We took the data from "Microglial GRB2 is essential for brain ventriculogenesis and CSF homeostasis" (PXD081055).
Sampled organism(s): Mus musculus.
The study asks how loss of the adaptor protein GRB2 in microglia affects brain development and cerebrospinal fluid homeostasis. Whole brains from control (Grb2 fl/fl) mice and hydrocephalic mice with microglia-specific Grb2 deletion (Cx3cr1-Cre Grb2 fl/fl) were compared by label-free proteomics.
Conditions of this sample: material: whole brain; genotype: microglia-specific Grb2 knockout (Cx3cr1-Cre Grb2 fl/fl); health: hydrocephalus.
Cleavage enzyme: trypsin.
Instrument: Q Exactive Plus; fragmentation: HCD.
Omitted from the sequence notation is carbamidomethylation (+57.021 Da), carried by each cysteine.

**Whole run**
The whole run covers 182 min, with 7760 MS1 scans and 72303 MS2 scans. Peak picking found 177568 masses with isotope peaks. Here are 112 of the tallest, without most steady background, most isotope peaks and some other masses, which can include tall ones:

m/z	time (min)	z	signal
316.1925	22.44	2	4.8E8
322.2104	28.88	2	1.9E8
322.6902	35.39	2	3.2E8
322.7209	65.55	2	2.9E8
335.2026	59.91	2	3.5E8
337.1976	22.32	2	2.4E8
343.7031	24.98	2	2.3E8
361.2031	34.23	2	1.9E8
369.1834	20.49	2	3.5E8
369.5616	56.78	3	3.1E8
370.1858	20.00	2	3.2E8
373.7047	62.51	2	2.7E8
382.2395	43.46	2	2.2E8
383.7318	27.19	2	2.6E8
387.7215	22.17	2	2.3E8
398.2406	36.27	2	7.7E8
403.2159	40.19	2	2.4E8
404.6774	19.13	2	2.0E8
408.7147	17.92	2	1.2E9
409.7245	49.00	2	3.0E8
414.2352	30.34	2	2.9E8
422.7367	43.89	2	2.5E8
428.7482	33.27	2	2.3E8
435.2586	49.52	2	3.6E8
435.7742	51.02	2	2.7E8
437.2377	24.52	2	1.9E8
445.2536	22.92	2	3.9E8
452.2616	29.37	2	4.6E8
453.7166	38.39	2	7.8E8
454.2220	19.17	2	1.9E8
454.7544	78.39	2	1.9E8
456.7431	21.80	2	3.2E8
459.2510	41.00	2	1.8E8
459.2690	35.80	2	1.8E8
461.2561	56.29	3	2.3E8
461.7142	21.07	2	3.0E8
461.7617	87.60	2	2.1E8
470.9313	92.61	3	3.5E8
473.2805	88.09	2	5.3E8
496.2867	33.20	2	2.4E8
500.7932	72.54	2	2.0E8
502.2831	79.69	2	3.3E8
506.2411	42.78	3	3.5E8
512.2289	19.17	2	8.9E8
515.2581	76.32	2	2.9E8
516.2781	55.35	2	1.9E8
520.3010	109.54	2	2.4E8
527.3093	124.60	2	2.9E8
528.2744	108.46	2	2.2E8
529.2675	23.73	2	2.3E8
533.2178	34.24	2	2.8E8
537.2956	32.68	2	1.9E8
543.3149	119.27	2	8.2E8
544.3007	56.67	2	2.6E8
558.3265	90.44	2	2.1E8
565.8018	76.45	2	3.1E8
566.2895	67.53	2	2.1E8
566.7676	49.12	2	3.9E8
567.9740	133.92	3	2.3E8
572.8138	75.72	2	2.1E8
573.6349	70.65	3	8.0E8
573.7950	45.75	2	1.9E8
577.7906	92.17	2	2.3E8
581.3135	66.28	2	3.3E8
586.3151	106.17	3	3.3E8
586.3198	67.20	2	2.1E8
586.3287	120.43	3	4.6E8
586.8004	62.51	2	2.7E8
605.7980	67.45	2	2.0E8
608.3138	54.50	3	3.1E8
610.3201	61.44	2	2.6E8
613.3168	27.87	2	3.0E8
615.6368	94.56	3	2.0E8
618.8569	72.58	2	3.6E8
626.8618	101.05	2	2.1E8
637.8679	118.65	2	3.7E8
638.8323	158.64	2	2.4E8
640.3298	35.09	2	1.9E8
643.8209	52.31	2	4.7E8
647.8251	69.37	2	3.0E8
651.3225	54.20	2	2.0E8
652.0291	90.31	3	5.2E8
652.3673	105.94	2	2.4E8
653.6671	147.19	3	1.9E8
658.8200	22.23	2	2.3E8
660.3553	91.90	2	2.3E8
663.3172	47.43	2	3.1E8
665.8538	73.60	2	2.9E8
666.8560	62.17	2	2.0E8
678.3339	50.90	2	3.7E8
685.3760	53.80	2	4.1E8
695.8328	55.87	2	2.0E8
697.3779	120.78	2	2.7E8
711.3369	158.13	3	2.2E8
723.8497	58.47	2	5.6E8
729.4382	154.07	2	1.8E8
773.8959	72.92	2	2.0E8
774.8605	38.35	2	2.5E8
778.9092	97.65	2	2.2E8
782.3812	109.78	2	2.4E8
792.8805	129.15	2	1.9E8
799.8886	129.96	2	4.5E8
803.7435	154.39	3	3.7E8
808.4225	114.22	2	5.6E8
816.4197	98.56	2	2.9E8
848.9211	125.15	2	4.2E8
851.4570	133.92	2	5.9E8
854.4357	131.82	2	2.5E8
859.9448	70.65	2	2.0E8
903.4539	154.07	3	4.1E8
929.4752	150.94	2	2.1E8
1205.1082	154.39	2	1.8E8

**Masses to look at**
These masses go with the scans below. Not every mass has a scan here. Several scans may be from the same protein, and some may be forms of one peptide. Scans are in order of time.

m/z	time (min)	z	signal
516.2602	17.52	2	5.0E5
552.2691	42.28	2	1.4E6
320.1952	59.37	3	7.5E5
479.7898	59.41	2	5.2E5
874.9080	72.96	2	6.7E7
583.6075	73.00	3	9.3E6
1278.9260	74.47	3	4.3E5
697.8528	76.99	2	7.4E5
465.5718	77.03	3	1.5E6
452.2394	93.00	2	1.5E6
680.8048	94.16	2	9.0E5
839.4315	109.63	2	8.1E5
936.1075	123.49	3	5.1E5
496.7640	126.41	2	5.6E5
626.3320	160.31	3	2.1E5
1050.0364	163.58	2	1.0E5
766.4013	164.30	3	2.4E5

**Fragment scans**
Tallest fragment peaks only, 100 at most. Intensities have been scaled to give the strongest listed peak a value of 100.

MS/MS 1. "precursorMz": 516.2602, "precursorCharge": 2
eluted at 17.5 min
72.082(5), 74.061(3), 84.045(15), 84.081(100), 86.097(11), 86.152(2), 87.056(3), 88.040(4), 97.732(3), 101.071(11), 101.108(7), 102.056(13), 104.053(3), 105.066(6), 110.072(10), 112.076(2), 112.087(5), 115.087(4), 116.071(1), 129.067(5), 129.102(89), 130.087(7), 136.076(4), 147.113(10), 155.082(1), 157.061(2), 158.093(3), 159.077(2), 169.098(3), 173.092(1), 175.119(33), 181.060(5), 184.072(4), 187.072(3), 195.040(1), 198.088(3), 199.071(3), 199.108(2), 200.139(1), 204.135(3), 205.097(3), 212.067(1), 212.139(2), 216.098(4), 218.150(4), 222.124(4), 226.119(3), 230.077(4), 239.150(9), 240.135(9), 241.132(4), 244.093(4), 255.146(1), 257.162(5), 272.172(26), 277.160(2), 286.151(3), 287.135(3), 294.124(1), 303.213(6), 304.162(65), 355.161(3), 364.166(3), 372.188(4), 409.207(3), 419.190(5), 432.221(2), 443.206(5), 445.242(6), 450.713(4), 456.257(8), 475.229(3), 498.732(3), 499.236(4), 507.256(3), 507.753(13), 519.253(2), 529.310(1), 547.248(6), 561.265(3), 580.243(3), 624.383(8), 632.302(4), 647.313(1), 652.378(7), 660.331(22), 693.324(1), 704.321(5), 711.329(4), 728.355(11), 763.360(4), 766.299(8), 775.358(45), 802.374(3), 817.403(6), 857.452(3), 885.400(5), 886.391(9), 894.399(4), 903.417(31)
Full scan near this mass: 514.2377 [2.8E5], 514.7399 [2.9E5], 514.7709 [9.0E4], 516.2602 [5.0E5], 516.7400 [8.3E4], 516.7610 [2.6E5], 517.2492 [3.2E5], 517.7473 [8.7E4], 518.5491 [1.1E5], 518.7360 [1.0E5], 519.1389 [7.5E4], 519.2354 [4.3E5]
Labelled peaks:
y1 +R 175.119
y2 +E 304.162
y3 +D 419.190
y4 +Q 547.248
y5 +L 660.331
y6 +D 775.358
y7 +Q 903.417
b2 +KQ 257.162
b3 +D 372.188
b6 +LQD 728.355
y1-NH3 158.093
y2-H2O 286.151
y2-NH3 287.135
y7-H2O 885.400
y7-NH3 886.391
y7-H2O++ 443.206
b2-H2O 239.150
b2-NH3 240.135
b3-NH3 355.161
b6-NH3 711.329
a1 101.108
parent-H2O++ 507.256
imm E-H2O 84.045
imm K-NH3 84.081
imm L/I 86.097
imm D 88.040
imm Q 101.071
imm E 102.056
imm R-NH3 112.087
Hits:
#1 KQDLQDER, high, 99%
Protein: Rho-associated protein kinase 2 (Rock2, P70336)

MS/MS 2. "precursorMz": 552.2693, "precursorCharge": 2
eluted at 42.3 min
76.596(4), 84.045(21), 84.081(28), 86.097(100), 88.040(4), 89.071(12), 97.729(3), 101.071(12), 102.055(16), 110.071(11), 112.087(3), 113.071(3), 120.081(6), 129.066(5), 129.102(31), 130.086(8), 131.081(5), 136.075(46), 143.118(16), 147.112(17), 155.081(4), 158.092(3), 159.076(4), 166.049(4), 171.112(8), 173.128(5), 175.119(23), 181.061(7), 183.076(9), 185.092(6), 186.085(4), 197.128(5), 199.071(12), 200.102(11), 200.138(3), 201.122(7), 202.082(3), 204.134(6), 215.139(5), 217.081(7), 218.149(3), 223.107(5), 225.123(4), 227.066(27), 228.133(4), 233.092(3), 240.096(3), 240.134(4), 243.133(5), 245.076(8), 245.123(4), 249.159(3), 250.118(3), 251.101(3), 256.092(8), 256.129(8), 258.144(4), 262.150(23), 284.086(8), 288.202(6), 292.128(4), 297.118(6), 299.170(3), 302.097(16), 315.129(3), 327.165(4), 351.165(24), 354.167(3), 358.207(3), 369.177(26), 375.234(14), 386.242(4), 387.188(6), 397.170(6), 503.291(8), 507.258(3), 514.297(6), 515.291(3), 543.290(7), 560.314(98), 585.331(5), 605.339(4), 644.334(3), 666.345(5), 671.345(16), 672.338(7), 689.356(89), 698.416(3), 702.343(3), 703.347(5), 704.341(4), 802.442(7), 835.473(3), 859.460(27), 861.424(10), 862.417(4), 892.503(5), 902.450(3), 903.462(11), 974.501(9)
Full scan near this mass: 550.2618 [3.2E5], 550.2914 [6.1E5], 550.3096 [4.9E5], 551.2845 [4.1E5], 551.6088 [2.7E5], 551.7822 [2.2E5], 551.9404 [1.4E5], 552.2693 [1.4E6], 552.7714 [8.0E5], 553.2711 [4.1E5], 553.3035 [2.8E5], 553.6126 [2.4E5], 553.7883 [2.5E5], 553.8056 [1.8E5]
Labelled peaks:
y1 +R 175.119
y2 +S 262.150
y3 +I 375.234
y4 +Q 503.291
y5 +G 560.314
y6 +E 689.356
y7 +L 802.442
y8 +G 859.460
b2 +ED 245.076
b3 +G 302.097
y1-NH3 158.092
y2-NH3 245.123
y3-NH3 358.207
y5-NH3 543.290
y6-H2O 671.345
b2-H2O 227.066
b3-H2O 284.086
b4-H2O 397.170
a1 102.055
a2 217.081
int(GL-CO) 143.118
int(GL) 171.112
int(IS-CO) 173.128
int(GQ) 186.085
int(IS) 201.122
int(LE-CO) 215.139
int(LE-H2O) 225.123
int(LE) 243.133
int(EGQ-H2O) 297.118
int(GQI) 299.170
int(EGQ) 315.129
imm E-H2O 84.045
imm L/I 86.097
imm D 88.040
imm Q 101.071
imm R-NH3 112.087
Hits:
#1 EDGLEGQISR, high, 99%
Protein: N-terminal EF-hand calcium-binding protein 2 (Necab2, Q91ZP9)

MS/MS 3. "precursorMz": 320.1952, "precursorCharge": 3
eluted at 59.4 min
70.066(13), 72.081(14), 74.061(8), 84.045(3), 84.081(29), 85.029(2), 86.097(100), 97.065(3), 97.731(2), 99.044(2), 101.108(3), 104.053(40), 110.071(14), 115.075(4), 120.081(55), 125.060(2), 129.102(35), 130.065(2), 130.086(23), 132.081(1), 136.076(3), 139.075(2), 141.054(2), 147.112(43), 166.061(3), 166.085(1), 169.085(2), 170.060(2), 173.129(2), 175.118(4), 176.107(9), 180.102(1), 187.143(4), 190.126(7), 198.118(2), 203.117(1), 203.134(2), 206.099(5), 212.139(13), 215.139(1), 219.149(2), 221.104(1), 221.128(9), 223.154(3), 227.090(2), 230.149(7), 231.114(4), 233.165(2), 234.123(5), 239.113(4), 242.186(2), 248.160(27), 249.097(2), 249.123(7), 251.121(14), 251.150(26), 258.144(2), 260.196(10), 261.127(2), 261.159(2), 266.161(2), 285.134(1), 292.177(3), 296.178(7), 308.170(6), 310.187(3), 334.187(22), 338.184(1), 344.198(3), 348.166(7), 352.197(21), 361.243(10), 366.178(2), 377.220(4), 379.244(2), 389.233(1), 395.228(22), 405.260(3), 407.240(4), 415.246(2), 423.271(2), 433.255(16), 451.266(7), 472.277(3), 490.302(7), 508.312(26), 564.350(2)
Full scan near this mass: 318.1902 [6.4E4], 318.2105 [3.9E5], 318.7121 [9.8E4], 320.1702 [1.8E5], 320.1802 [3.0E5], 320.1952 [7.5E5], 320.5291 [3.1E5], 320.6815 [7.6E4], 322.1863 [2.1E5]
Labelled peaks:
y1 +K 147.112
y1++ 74.061
y2 +T 248.160
y3 +F 395.228
y3++ 198.118
y4 +L 508.312
y5+++ +V 203.134
b2 +LH 251.150
b3 +T 352.197
b4 +V 451.266
b5 +L 564.350
y1-H2O 129.102
y1-NH3 130.086
y2-H2O 230.149
y3-H2O 377.220
y4-H2O 490.302
b3-H2O 334.187
b4-H2O 433.255
a2 223.154
a4 423.271
int(HT-H2O) 221.104
int(FT-CO) 221.128
int(FT-H2O) 231.114
int(LF-CO) 233.165
int(HT) 239.113
int(FT) 249.123
int(LF) 261.159
int(HTV) 338.184
imm V 72.081
imm K-NH3 84.081
imm L/I 86.097
imm K 101.108
imm H 110.071
imm F 120.081
Hits:
#1 LHTVLFTK, high, 99%
Protein: Phosphatidylinositol 3,4,5-trisphosphate-dependent Rac exchanger 1 protein (Prex1, Q69ZK0)

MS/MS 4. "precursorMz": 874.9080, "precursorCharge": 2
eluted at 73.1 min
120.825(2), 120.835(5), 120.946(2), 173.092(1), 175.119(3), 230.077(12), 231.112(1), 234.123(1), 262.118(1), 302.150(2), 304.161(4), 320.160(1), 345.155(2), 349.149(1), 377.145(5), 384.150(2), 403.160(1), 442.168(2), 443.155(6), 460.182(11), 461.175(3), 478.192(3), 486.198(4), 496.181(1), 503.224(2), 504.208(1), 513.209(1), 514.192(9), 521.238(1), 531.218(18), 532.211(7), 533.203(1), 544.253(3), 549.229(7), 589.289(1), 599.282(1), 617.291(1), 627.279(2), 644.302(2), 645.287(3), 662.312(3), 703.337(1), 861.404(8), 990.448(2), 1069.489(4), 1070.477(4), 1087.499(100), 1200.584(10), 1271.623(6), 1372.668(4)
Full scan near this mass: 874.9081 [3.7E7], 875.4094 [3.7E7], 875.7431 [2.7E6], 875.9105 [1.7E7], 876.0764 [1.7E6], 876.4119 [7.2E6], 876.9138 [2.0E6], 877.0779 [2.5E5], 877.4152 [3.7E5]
Labelled peaks:
y1 +R 175.119
y2 +E 304.161
y5 +GVE 589.289
y6 +N 703.337
y8 +GT 861.404
y9 +E 990.448
y10 +P 1087.499
y10++ 544.253
y11 +I 1200.584
y12 +A 1271.623
y13 +T 1372.668
b2 +DN 230.077
b3 +F 377.145
b4 +T 478.192
b5 +A 549.229
b6 +I 662.312
y10-H2O 1069.489
y10-NH3 1070.477
b4-H2O 460.182
b5-H2O 531.218
b6-H2O 644.302
b6-NH3 645.287
a3 349.149
a5 521.238
int(TA) 173.092
int(NF-CO) 234.123
int(NF) 262.118
int(FTA-H2O) 302.150
int(FTA) 320.160
Hits:
#1 DNFTAIPEGTNGVEER, high, 99%
Protein: Dihydropyrimidinase-related protein 3 (Dpysl3, Q62188)

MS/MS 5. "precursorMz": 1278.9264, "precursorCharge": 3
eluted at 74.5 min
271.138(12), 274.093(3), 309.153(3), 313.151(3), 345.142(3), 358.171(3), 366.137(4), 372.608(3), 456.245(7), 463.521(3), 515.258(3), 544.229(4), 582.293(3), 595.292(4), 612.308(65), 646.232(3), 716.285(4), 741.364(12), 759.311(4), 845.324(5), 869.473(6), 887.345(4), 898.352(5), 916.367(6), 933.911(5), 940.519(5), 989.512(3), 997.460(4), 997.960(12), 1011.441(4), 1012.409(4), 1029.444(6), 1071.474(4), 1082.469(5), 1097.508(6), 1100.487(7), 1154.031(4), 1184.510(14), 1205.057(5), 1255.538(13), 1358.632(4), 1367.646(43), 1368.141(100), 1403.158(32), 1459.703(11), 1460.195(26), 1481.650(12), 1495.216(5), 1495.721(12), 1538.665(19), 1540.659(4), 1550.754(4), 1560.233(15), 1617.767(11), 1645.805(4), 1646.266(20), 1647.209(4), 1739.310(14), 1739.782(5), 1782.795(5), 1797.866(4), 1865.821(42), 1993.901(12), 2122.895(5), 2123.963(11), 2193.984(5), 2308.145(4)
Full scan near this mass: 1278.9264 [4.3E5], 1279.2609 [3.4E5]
Labelled peaks: none
Hits: unassigned

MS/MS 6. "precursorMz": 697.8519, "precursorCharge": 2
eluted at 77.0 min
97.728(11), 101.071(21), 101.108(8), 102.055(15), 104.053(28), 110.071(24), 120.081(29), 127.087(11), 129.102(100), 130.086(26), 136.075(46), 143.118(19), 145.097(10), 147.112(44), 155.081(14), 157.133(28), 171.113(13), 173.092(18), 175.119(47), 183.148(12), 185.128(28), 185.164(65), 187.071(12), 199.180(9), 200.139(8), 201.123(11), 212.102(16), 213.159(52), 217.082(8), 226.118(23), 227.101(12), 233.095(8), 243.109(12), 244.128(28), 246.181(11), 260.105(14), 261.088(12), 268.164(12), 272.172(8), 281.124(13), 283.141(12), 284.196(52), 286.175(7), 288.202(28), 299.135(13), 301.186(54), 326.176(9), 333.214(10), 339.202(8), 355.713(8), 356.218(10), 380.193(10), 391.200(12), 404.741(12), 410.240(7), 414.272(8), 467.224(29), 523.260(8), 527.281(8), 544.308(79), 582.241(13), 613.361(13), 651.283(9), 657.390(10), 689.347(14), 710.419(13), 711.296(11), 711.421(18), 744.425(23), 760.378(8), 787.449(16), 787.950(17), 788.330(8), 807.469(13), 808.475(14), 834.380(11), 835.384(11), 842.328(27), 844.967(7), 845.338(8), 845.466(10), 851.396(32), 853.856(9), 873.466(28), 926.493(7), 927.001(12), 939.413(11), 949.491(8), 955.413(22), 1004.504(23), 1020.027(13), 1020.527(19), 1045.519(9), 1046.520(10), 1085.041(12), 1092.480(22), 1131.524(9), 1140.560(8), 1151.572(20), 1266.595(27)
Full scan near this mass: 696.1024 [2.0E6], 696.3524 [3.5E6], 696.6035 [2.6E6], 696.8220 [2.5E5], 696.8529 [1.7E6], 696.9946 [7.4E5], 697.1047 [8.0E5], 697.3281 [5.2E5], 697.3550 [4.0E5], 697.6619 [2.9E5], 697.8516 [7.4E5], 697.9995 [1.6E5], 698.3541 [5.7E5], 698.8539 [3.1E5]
Labelled peaks:
y1 +K 147.112
y2 +V 246.181
y3 +S 333.214
y5 +PN 544.308
y6 +L 657.390
y7 +S 744.425
y8 +E 873.466
y9 +M 1004.504
y10 +F 1151.572
y11 +D 1266.595
b2 +KD 244.128
b3 +F 391.200
b5 +ME 651.283
b7 +SL 851.396
y1-H2O 129.102
y1-NH3 130.086
y5-NH3 527.281
b2-H2O 226.118
b2-NH3 227.101
b7-NH3 834.380
b10-H2O 1131.524
a1 101.108
parent-NH3++ 689.347
int(PNS-H2O) 281.124
int(PNS) 299.135
imm E 102.055
imm M 104.053
imm F 120.081
b7-NH3 isotope 835.384
Hits:
#1 KDFMESLPNSVK, high, 99%
Protein: Nucleosome assembly protein 1-like 5 (Nap1l5, Q9JJF0)

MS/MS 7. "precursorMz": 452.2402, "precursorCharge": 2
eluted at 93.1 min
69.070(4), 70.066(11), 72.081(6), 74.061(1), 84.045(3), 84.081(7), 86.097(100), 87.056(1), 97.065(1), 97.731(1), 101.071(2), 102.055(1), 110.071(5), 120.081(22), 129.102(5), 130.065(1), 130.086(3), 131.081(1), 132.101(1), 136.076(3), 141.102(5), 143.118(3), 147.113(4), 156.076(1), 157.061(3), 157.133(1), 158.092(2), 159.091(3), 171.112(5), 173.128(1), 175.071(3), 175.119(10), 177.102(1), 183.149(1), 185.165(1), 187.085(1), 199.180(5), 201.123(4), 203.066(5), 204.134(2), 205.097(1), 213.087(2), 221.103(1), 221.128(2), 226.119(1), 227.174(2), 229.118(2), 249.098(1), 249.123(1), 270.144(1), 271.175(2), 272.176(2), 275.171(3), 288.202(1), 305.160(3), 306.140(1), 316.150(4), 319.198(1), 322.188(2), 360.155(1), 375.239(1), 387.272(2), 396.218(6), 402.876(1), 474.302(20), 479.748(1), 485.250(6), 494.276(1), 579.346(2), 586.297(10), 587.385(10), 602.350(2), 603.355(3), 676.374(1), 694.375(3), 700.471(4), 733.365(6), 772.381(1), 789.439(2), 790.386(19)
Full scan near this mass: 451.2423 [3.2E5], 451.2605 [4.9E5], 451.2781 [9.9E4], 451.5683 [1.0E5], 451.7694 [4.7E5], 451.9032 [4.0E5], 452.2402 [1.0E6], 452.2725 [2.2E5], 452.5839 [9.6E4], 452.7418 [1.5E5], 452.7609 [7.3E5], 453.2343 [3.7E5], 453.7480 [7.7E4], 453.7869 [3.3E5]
Labelled peaks:
y1 +R 175.119
y2 +F 322.188
y3 +Y 485.250
y4 +T 586.297
y5 +F 733.365
y6 +G 790.386
b2 +IG 171.112
y1-NH3 158.092
y2-NH3 305.160
y6-H2O 772.381
a2 143.118
int(GF-CO) 177.102
int(GF) 205.097
int(FT-CO) 221.128
int(FT) 249.123
imm T 74.061
imm L/I 86.097
imm F 120.081
imm Y 136.076
Hits:
#1 IGFTYFR, high, 99%
Protein: Rho-associated protein kinase 2 (Rock2, P70336)

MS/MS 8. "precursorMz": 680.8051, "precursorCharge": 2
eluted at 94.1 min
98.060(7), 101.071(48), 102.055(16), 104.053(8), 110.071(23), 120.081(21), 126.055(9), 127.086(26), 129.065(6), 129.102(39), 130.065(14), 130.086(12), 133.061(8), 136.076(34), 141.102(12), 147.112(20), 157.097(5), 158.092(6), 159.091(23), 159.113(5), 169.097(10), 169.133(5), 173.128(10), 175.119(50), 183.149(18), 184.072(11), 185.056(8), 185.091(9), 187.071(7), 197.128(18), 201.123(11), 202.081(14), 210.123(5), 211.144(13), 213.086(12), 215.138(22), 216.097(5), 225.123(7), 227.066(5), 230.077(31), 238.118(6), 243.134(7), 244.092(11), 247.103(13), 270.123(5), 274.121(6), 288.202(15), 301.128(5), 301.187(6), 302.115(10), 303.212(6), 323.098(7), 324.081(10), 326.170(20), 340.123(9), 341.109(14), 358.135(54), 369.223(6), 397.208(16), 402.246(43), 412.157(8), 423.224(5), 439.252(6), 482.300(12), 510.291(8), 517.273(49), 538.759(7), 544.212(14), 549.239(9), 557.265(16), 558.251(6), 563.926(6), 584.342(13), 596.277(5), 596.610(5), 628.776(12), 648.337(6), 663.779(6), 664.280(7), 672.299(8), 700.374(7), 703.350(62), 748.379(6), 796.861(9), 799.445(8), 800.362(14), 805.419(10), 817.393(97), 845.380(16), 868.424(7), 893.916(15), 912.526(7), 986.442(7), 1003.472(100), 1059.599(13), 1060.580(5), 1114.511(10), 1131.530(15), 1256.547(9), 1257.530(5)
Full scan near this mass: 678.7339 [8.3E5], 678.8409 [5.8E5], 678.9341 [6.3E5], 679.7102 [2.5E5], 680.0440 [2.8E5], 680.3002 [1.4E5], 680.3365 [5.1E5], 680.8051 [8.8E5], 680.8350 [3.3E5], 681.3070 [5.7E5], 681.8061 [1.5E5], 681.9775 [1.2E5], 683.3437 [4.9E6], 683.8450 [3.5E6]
Labelled peaks:
y1 +R 175.119
y2 +I 288.202
y3 +N 402.246
y4 +D 517.273
y5 +W 703.350
y6 +N 817.393
y7 +W 1003.472
y8 +Q 1131.530
b2 +ND 230.077
b3 +Q 358.135
b4 +W 544.212
y1-NH3 158.092
y6-NH3 800.362
y7-NH3 986.442
y8-NH3 1114.511
y8-H2O++ 557.265
b3-H2O 340.123
b3-NH3 341.109
a2 202.081
int(DQ-CO) 216.097
int(DQ) 244.092
int(WN) 301.128
int(WD) 302.115
imm Q 101.071
imm W 159.091
Hits:
#1 NDQWNWDNIR, high, 99%
Protein: Rho-associated protein kinase 2 (Rock2, P70336)

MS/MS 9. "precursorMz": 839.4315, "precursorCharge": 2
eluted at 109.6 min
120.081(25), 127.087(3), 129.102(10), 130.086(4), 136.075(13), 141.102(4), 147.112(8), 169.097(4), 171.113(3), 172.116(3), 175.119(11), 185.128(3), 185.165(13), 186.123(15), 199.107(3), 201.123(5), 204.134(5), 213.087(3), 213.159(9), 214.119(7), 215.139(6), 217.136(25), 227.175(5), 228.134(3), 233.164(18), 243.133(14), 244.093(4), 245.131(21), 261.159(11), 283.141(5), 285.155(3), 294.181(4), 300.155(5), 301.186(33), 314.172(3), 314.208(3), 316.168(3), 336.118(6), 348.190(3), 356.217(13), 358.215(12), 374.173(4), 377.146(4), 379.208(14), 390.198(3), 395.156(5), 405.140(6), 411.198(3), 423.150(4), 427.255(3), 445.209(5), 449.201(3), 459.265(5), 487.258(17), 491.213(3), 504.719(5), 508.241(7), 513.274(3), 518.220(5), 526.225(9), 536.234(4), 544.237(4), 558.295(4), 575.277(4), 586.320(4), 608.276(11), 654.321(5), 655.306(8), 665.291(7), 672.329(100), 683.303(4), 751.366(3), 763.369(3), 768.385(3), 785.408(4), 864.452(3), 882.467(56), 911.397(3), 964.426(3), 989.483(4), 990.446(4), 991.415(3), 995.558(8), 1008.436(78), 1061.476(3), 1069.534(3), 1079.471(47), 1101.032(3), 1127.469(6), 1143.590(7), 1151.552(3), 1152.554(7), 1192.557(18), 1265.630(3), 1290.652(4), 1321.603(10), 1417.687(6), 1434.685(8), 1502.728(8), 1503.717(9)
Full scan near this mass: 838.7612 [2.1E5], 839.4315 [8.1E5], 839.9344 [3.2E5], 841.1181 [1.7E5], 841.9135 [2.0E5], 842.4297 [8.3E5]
Labelled peaks: none
Hits: none found

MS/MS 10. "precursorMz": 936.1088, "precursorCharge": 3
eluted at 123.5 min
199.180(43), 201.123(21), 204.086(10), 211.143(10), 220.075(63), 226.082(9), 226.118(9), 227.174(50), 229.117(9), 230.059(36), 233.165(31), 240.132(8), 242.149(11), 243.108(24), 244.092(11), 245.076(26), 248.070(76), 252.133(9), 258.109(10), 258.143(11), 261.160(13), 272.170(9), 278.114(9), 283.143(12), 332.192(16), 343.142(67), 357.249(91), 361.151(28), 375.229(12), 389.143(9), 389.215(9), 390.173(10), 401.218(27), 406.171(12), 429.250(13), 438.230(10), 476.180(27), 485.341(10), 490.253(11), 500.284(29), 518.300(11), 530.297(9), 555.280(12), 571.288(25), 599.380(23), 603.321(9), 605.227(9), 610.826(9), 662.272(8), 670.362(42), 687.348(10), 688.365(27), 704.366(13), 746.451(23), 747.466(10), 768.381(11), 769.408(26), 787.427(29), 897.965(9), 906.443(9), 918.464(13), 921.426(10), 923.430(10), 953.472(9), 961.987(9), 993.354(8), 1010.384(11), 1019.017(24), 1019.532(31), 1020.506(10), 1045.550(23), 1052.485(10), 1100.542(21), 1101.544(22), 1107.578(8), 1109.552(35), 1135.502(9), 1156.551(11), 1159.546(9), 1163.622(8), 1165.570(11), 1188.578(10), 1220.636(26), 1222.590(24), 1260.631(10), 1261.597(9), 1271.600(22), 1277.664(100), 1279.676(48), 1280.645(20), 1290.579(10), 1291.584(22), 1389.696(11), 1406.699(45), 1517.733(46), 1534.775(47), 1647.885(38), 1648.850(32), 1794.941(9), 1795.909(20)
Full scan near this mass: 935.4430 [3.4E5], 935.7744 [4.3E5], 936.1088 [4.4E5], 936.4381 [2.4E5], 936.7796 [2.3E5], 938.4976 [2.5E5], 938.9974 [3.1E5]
Labelled peaks:
y3 +IDK 375.229
y4 +D 490.253
y9 1109.552
y9++ 555.280
y19++ 1135.502
y21++ +FY 1290.579
b2 +IL 227.174
y9-CH4SO 1045.550
a2 199.180
Hits:
#1 ILFYDSEQDKEQSNPYM[+15.9949]VLDIDK, low, 60%
#2 something else, low, 40%
Protein: Rho-associated protein kinase 2 (Rock2, P70336), if the peptide is right

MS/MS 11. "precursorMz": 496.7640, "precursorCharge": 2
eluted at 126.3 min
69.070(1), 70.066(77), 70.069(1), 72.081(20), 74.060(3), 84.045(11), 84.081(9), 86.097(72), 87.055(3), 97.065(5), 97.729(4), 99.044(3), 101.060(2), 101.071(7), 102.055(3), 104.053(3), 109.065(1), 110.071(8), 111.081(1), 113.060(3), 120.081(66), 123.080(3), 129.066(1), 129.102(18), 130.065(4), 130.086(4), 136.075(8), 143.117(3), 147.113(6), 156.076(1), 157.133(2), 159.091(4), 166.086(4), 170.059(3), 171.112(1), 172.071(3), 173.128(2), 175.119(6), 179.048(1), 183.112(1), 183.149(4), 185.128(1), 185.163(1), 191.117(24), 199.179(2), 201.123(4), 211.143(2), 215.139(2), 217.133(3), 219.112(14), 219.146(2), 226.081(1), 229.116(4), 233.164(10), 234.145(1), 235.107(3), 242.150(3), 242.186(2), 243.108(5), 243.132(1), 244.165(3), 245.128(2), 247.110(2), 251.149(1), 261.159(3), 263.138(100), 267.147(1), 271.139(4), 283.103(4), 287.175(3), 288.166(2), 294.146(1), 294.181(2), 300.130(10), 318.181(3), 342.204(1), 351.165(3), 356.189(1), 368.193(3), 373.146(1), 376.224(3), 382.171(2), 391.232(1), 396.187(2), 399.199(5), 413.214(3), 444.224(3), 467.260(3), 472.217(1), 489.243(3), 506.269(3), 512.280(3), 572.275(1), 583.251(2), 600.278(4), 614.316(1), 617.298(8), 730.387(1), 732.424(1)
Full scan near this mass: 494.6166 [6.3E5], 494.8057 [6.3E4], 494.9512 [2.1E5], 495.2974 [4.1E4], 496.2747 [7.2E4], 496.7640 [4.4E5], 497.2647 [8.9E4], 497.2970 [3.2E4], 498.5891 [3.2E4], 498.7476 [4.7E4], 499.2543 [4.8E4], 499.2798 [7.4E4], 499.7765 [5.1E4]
Labelled peaks:
y1 +F 166.086
y2 +P 263.138
y3 +L 376.224
b2 +AF 219.112
b3 +V 318.181
b5 +GN 489.243
b6 +Q 617.298
b7 +L 730.387
y2-H2O 245.128
b5-NH3 472.217
b6-NH3 600.278
a2 191.117
int(GN) 172.071
int(LP-CO) 183.149
int(LP) 211.143
int(QL) 242.150
int(NQ) 243.108
int(VGN) 271.139
int(GNQ) 300.130
int(NQL) 356.189
int(VGNQ) 399.199
int(GNQL) 413.214
imm P 70.066
imm V 72.081
imm Q-NH3 84.045
imm L/I 86.097
imm N 87.055
imm Q 101.071
imm F 120.081
Hits:
#1 AFVGNQLPF, high, 98%
Protein: Rho-associated protein kinase 2 (Rock2, P70336) (or a close relative)

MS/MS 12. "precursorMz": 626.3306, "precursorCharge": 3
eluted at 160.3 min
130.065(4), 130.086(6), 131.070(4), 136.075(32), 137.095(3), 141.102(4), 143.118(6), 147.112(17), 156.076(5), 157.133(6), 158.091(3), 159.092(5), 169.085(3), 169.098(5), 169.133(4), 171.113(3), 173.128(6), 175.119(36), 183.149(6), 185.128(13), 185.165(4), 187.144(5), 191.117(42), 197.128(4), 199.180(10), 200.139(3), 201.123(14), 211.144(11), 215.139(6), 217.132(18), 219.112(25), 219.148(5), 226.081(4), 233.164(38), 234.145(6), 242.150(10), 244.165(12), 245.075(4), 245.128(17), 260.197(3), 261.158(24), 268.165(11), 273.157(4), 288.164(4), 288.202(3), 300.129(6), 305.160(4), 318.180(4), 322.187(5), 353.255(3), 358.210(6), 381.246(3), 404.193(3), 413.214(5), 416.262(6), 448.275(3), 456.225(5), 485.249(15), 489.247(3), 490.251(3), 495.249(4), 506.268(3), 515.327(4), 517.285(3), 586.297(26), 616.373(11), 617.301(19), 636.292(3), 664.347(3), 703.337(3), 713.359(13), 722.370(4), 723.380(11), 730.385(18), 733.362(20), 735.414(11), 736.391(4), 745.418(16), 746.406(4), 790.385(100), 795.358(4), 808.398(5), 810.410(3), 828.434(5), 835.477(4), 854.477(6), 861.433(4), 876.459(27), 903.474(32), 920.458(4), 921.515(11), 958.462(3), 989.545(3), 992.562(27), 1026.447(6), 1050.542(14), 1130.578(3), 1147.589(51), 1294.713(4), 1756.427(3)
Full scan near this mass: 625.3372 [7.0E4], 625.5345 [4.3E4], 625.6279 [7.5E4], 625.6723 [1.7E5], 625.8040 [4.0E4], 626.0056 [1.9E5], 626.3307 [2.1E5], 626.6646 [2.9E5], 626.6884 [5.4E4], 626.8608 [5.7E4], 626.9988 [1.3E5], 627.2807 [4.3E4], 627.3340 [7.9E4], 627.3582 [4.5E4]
Against scan 11, this peptide measures about 884.46 Da heavier. The peaks in common include that scan's b2, b3, b5, b6 and b7. Moved by the same mass: scan 11's y1 to 1050.542 (y8 here), y2 to 1147.589 (y9 here).
Labelled peaks:
y1 +R 175.119
y2 +F 322.187
y3 +Y 485.249
y4 +T 586.297
y5 +F 733.362
y6 +G 790.385
y7 +I 903.474
y8 +F 1050.542
y9 +P 1147.589
b2 +AF 219.112
b3 +V 318.180
b5 +GN 489.247
b6 +Q 617.301
b7 +L 730.385
y1-NH3 158.091
y2-NH3 305.160
b7-NH3 713.359
b8-NH3 810.410
a2 191.117
int(IG-CO) 143.118
int(IG) 171.113
int(LP-CO) 183.149
int(LP) 211.144
int(PF-CO) 217.132
int(FI-CO) 233.164
int(QL) 242.150
int(PF) 245.128
int(FI) 261.158
int(GNQ) 300.129
int(LPF) 358.210
int(GNQL) 413.214
imm Y 136.075
Hits:
#1 AFVGNQLPFIGFTYFR, high, 99%
Protein: Rho-associated protein kinase 2 (Rock2, P70336)

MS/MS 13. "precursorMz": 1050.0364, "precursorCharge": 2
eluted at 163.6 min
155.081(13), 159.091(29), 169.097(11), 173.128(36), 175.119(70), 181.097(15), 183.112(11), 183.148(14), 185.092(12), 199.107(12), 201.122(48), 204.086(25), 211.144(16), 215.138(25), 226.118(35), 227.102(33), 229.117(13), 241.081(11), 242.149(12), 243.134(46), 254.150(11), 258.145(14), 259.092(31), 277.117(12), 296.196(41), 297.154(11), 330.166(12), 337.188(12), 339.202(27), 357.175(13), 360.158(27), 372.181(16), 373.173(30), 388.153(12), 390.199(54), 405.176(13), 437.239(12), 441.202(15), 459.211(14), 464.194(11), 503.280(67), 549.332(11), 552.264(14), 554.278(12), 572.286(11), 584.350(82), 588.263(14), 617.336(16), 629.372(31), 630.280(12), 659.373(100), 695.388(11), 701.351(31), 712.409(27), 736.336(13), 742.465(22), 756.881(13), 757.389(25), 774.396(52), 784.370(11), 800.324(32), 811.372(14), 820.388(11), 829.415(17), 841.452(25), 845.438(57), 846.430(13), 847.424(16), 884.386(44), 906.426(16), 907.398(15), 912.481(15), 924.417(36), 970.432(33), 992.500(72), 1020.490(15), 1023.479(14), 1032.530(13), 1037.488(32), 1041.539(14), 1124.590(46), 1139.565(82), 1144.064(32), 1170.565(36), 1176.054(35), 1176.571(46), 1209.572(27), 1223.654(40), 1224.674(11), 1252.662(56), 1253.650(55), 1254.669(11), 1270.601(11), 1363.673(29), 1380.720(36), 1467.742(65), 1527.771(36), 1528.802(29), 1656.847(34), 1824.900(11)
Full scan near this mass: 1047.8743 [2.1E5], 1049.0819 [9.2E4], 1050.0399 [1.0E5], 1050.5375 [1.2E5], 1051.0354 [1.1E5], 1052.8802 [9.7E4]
Labelled peaks:
y3 +NEK 390.199
y4 +L 503.280
y6 +GV 659.373
y7 +D 774.396
y8 +A 845.438
y9 +F 992.500
y10 +F 1139.565
y11 +L 1252.662
y12 +Q 1380.720
y13 +F 1527.771
y14 +E 1656.847
b2 +LS 201.122
b5 +LEE 572.286
b7 +FQ 847.424
y2-H2O 258.145
y3-H2O 372.181
y3-NH3 373.173
y5-H2O 584.350
y12-NH3 1363.673
y14-NH3++ 820.388
b2-H2O 183.112
b3-H2O 296.196
b5-H2O 554.278
b6-H2O 701.351
b7-H2O 829.415
a2 173.128
parent-NH3++ 1041.539
int(SLE) 330.166
int(LNE) 357.175
int(EFQ) 405.176
int(SLEE) 459.211
Hits:
#1 LSLEEFQLFFADGVLNEK, high, 99%
Protein: N-terminal EF-hand calcium-binding protein 2 (Necab2, Q91ZP9)

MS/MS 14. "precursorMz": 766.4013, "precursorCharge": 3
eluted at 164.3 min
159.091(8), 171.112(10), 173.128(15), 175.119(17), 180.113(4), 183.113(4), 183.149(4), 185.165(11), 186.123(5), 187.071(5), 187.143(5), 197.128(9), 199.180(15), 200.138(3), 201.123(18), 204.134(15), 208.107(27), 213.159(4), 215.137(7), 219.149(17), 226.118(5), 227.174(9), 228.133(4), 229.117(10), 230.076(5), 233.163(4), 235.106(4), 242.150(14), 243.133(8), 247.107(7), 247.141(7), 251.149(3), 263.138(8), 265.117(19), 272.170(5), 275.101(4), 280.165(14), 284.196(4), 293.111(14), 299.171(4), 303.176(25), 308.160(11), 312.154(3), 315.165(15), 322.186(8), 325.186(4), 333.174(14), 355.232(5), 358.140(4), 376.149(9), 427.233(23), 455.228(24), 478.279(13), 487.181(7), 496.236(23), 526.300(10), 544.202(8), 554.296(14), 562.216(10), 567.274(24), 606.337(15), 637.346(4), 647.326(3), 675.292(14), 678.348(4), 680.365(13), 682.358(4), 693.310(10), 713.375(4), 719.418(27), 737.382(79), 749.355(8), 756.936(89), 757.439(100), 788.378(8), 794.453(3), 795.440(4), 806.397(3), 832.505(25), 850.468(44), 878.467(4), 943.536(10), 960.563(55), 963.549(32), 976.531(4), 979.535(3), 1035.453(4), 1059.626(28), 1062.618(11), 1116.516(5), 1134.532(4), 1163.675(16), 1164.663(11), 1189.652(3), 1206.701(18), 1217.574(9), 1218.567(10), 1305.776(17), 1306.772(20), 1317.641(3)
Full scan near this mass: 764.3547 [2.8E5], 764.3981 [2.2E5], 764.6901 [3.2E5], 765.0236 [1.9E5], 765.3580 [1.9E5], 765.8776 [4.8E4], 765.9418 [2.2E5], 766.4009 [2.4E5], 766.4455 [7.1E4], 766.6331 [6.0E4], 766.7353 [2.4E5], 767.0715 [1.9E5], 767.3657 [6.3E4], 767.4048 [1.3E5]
Labelled peaks:
y2 +GK 204.134
y3 +E 333.174
y4 +Y 496.236
y5 +A 567.274
y6 +I 680.365
y7 +G 737.382
y8 +I 850.468
y9 +L 963.549
y10 +V 1062.618
y11 +T 1163.675
b2 +EY 293.111
b6 693.310
b7 +L 806.397
b9 +DN 1035.453
b10 +V 1134.532
y2-H2O 186.123
y3-H2O 315.165
b2-H2O 275.101
b3-H2O 376.149
b5-H2O 562.216
b6-H2O 675.292
b7-H2O 788.378
b10-H2O 1116.516
b11-H2O 1217.574
b11-NH3 1218.567
b12-NH3 1317.641
a2 265.117
int(GIA) 242.150
int(GLL) 284.196
int(IGIA) 355.232
Hits:
#1 EYTEGLLDNVTVLIGIAYEGK, high, 99%
Protein: 3'(2'),5'-bisphosphate nucleotidase 1 (Bpnt1, Q9Z0S1)

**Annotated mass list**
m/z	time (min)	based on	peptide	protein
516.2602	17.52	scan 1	KQDLQDER	Rock2
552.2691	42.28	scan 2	EDGLEGQISR	Necab2
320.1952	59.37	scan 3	LHTVLFTK	Prex1
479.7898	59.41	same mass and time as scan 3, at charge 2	LHTVLFTK	Prex1
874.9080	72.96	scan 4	DNFTAIPEGTNGVEER	Dpysl3
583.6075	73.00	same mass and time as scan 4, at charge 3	DNFTAIPEGTNGVEER	Dpysl3
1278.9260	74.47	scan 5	not assigned	-
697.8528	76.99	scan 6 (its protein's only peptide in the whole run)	KDFMESLPNSVK	Nap1l5 (rests on one peptide)
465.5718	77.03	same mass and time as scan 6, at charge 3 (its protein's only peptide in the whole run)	KDFMESLPNSVK	Nap1l5 (rests on one peptide)
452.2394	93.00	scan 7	IGFTYFR	Rock2
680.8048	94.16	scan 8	NDQWNWDNIR	Rock2
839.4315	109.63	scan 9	not assigned	-
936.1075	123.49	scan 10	ILFYDSEQDKEQSNPYM[+15.9949]VLDIDK (uncertain)	Rock2, if the peptide is right
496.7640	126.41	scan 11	AFVGNQLPF	Rock2 (or a close relative)
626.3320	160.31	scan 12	AFVGNQLPFIGFTYFR	Rock2
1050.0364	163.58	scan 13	LSLEEFQLFFADGVLNEK	Necab2
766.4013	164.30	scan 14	EYTEGLLDNVTVLIGIAYEGK	Bpnt1

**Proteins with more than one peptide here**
- Scans 1, 7, 8, 11 and 12: 5 peptides of Rho-associated protein kinase 2 (Rock2, P70336). These scans cover residues 356-365, 402-417 and 901-908 of its 1388 residues. 1 of the peptides could also come from a close relative. Scan 10 may belong here too.
- Scans 2 and 13: 2 peptides of N-terminal EF-hand calcium-binding protein 2 (Necab2, Q91ZP9). These scans cover residues 83-100 and 248-257 of its 389 residues.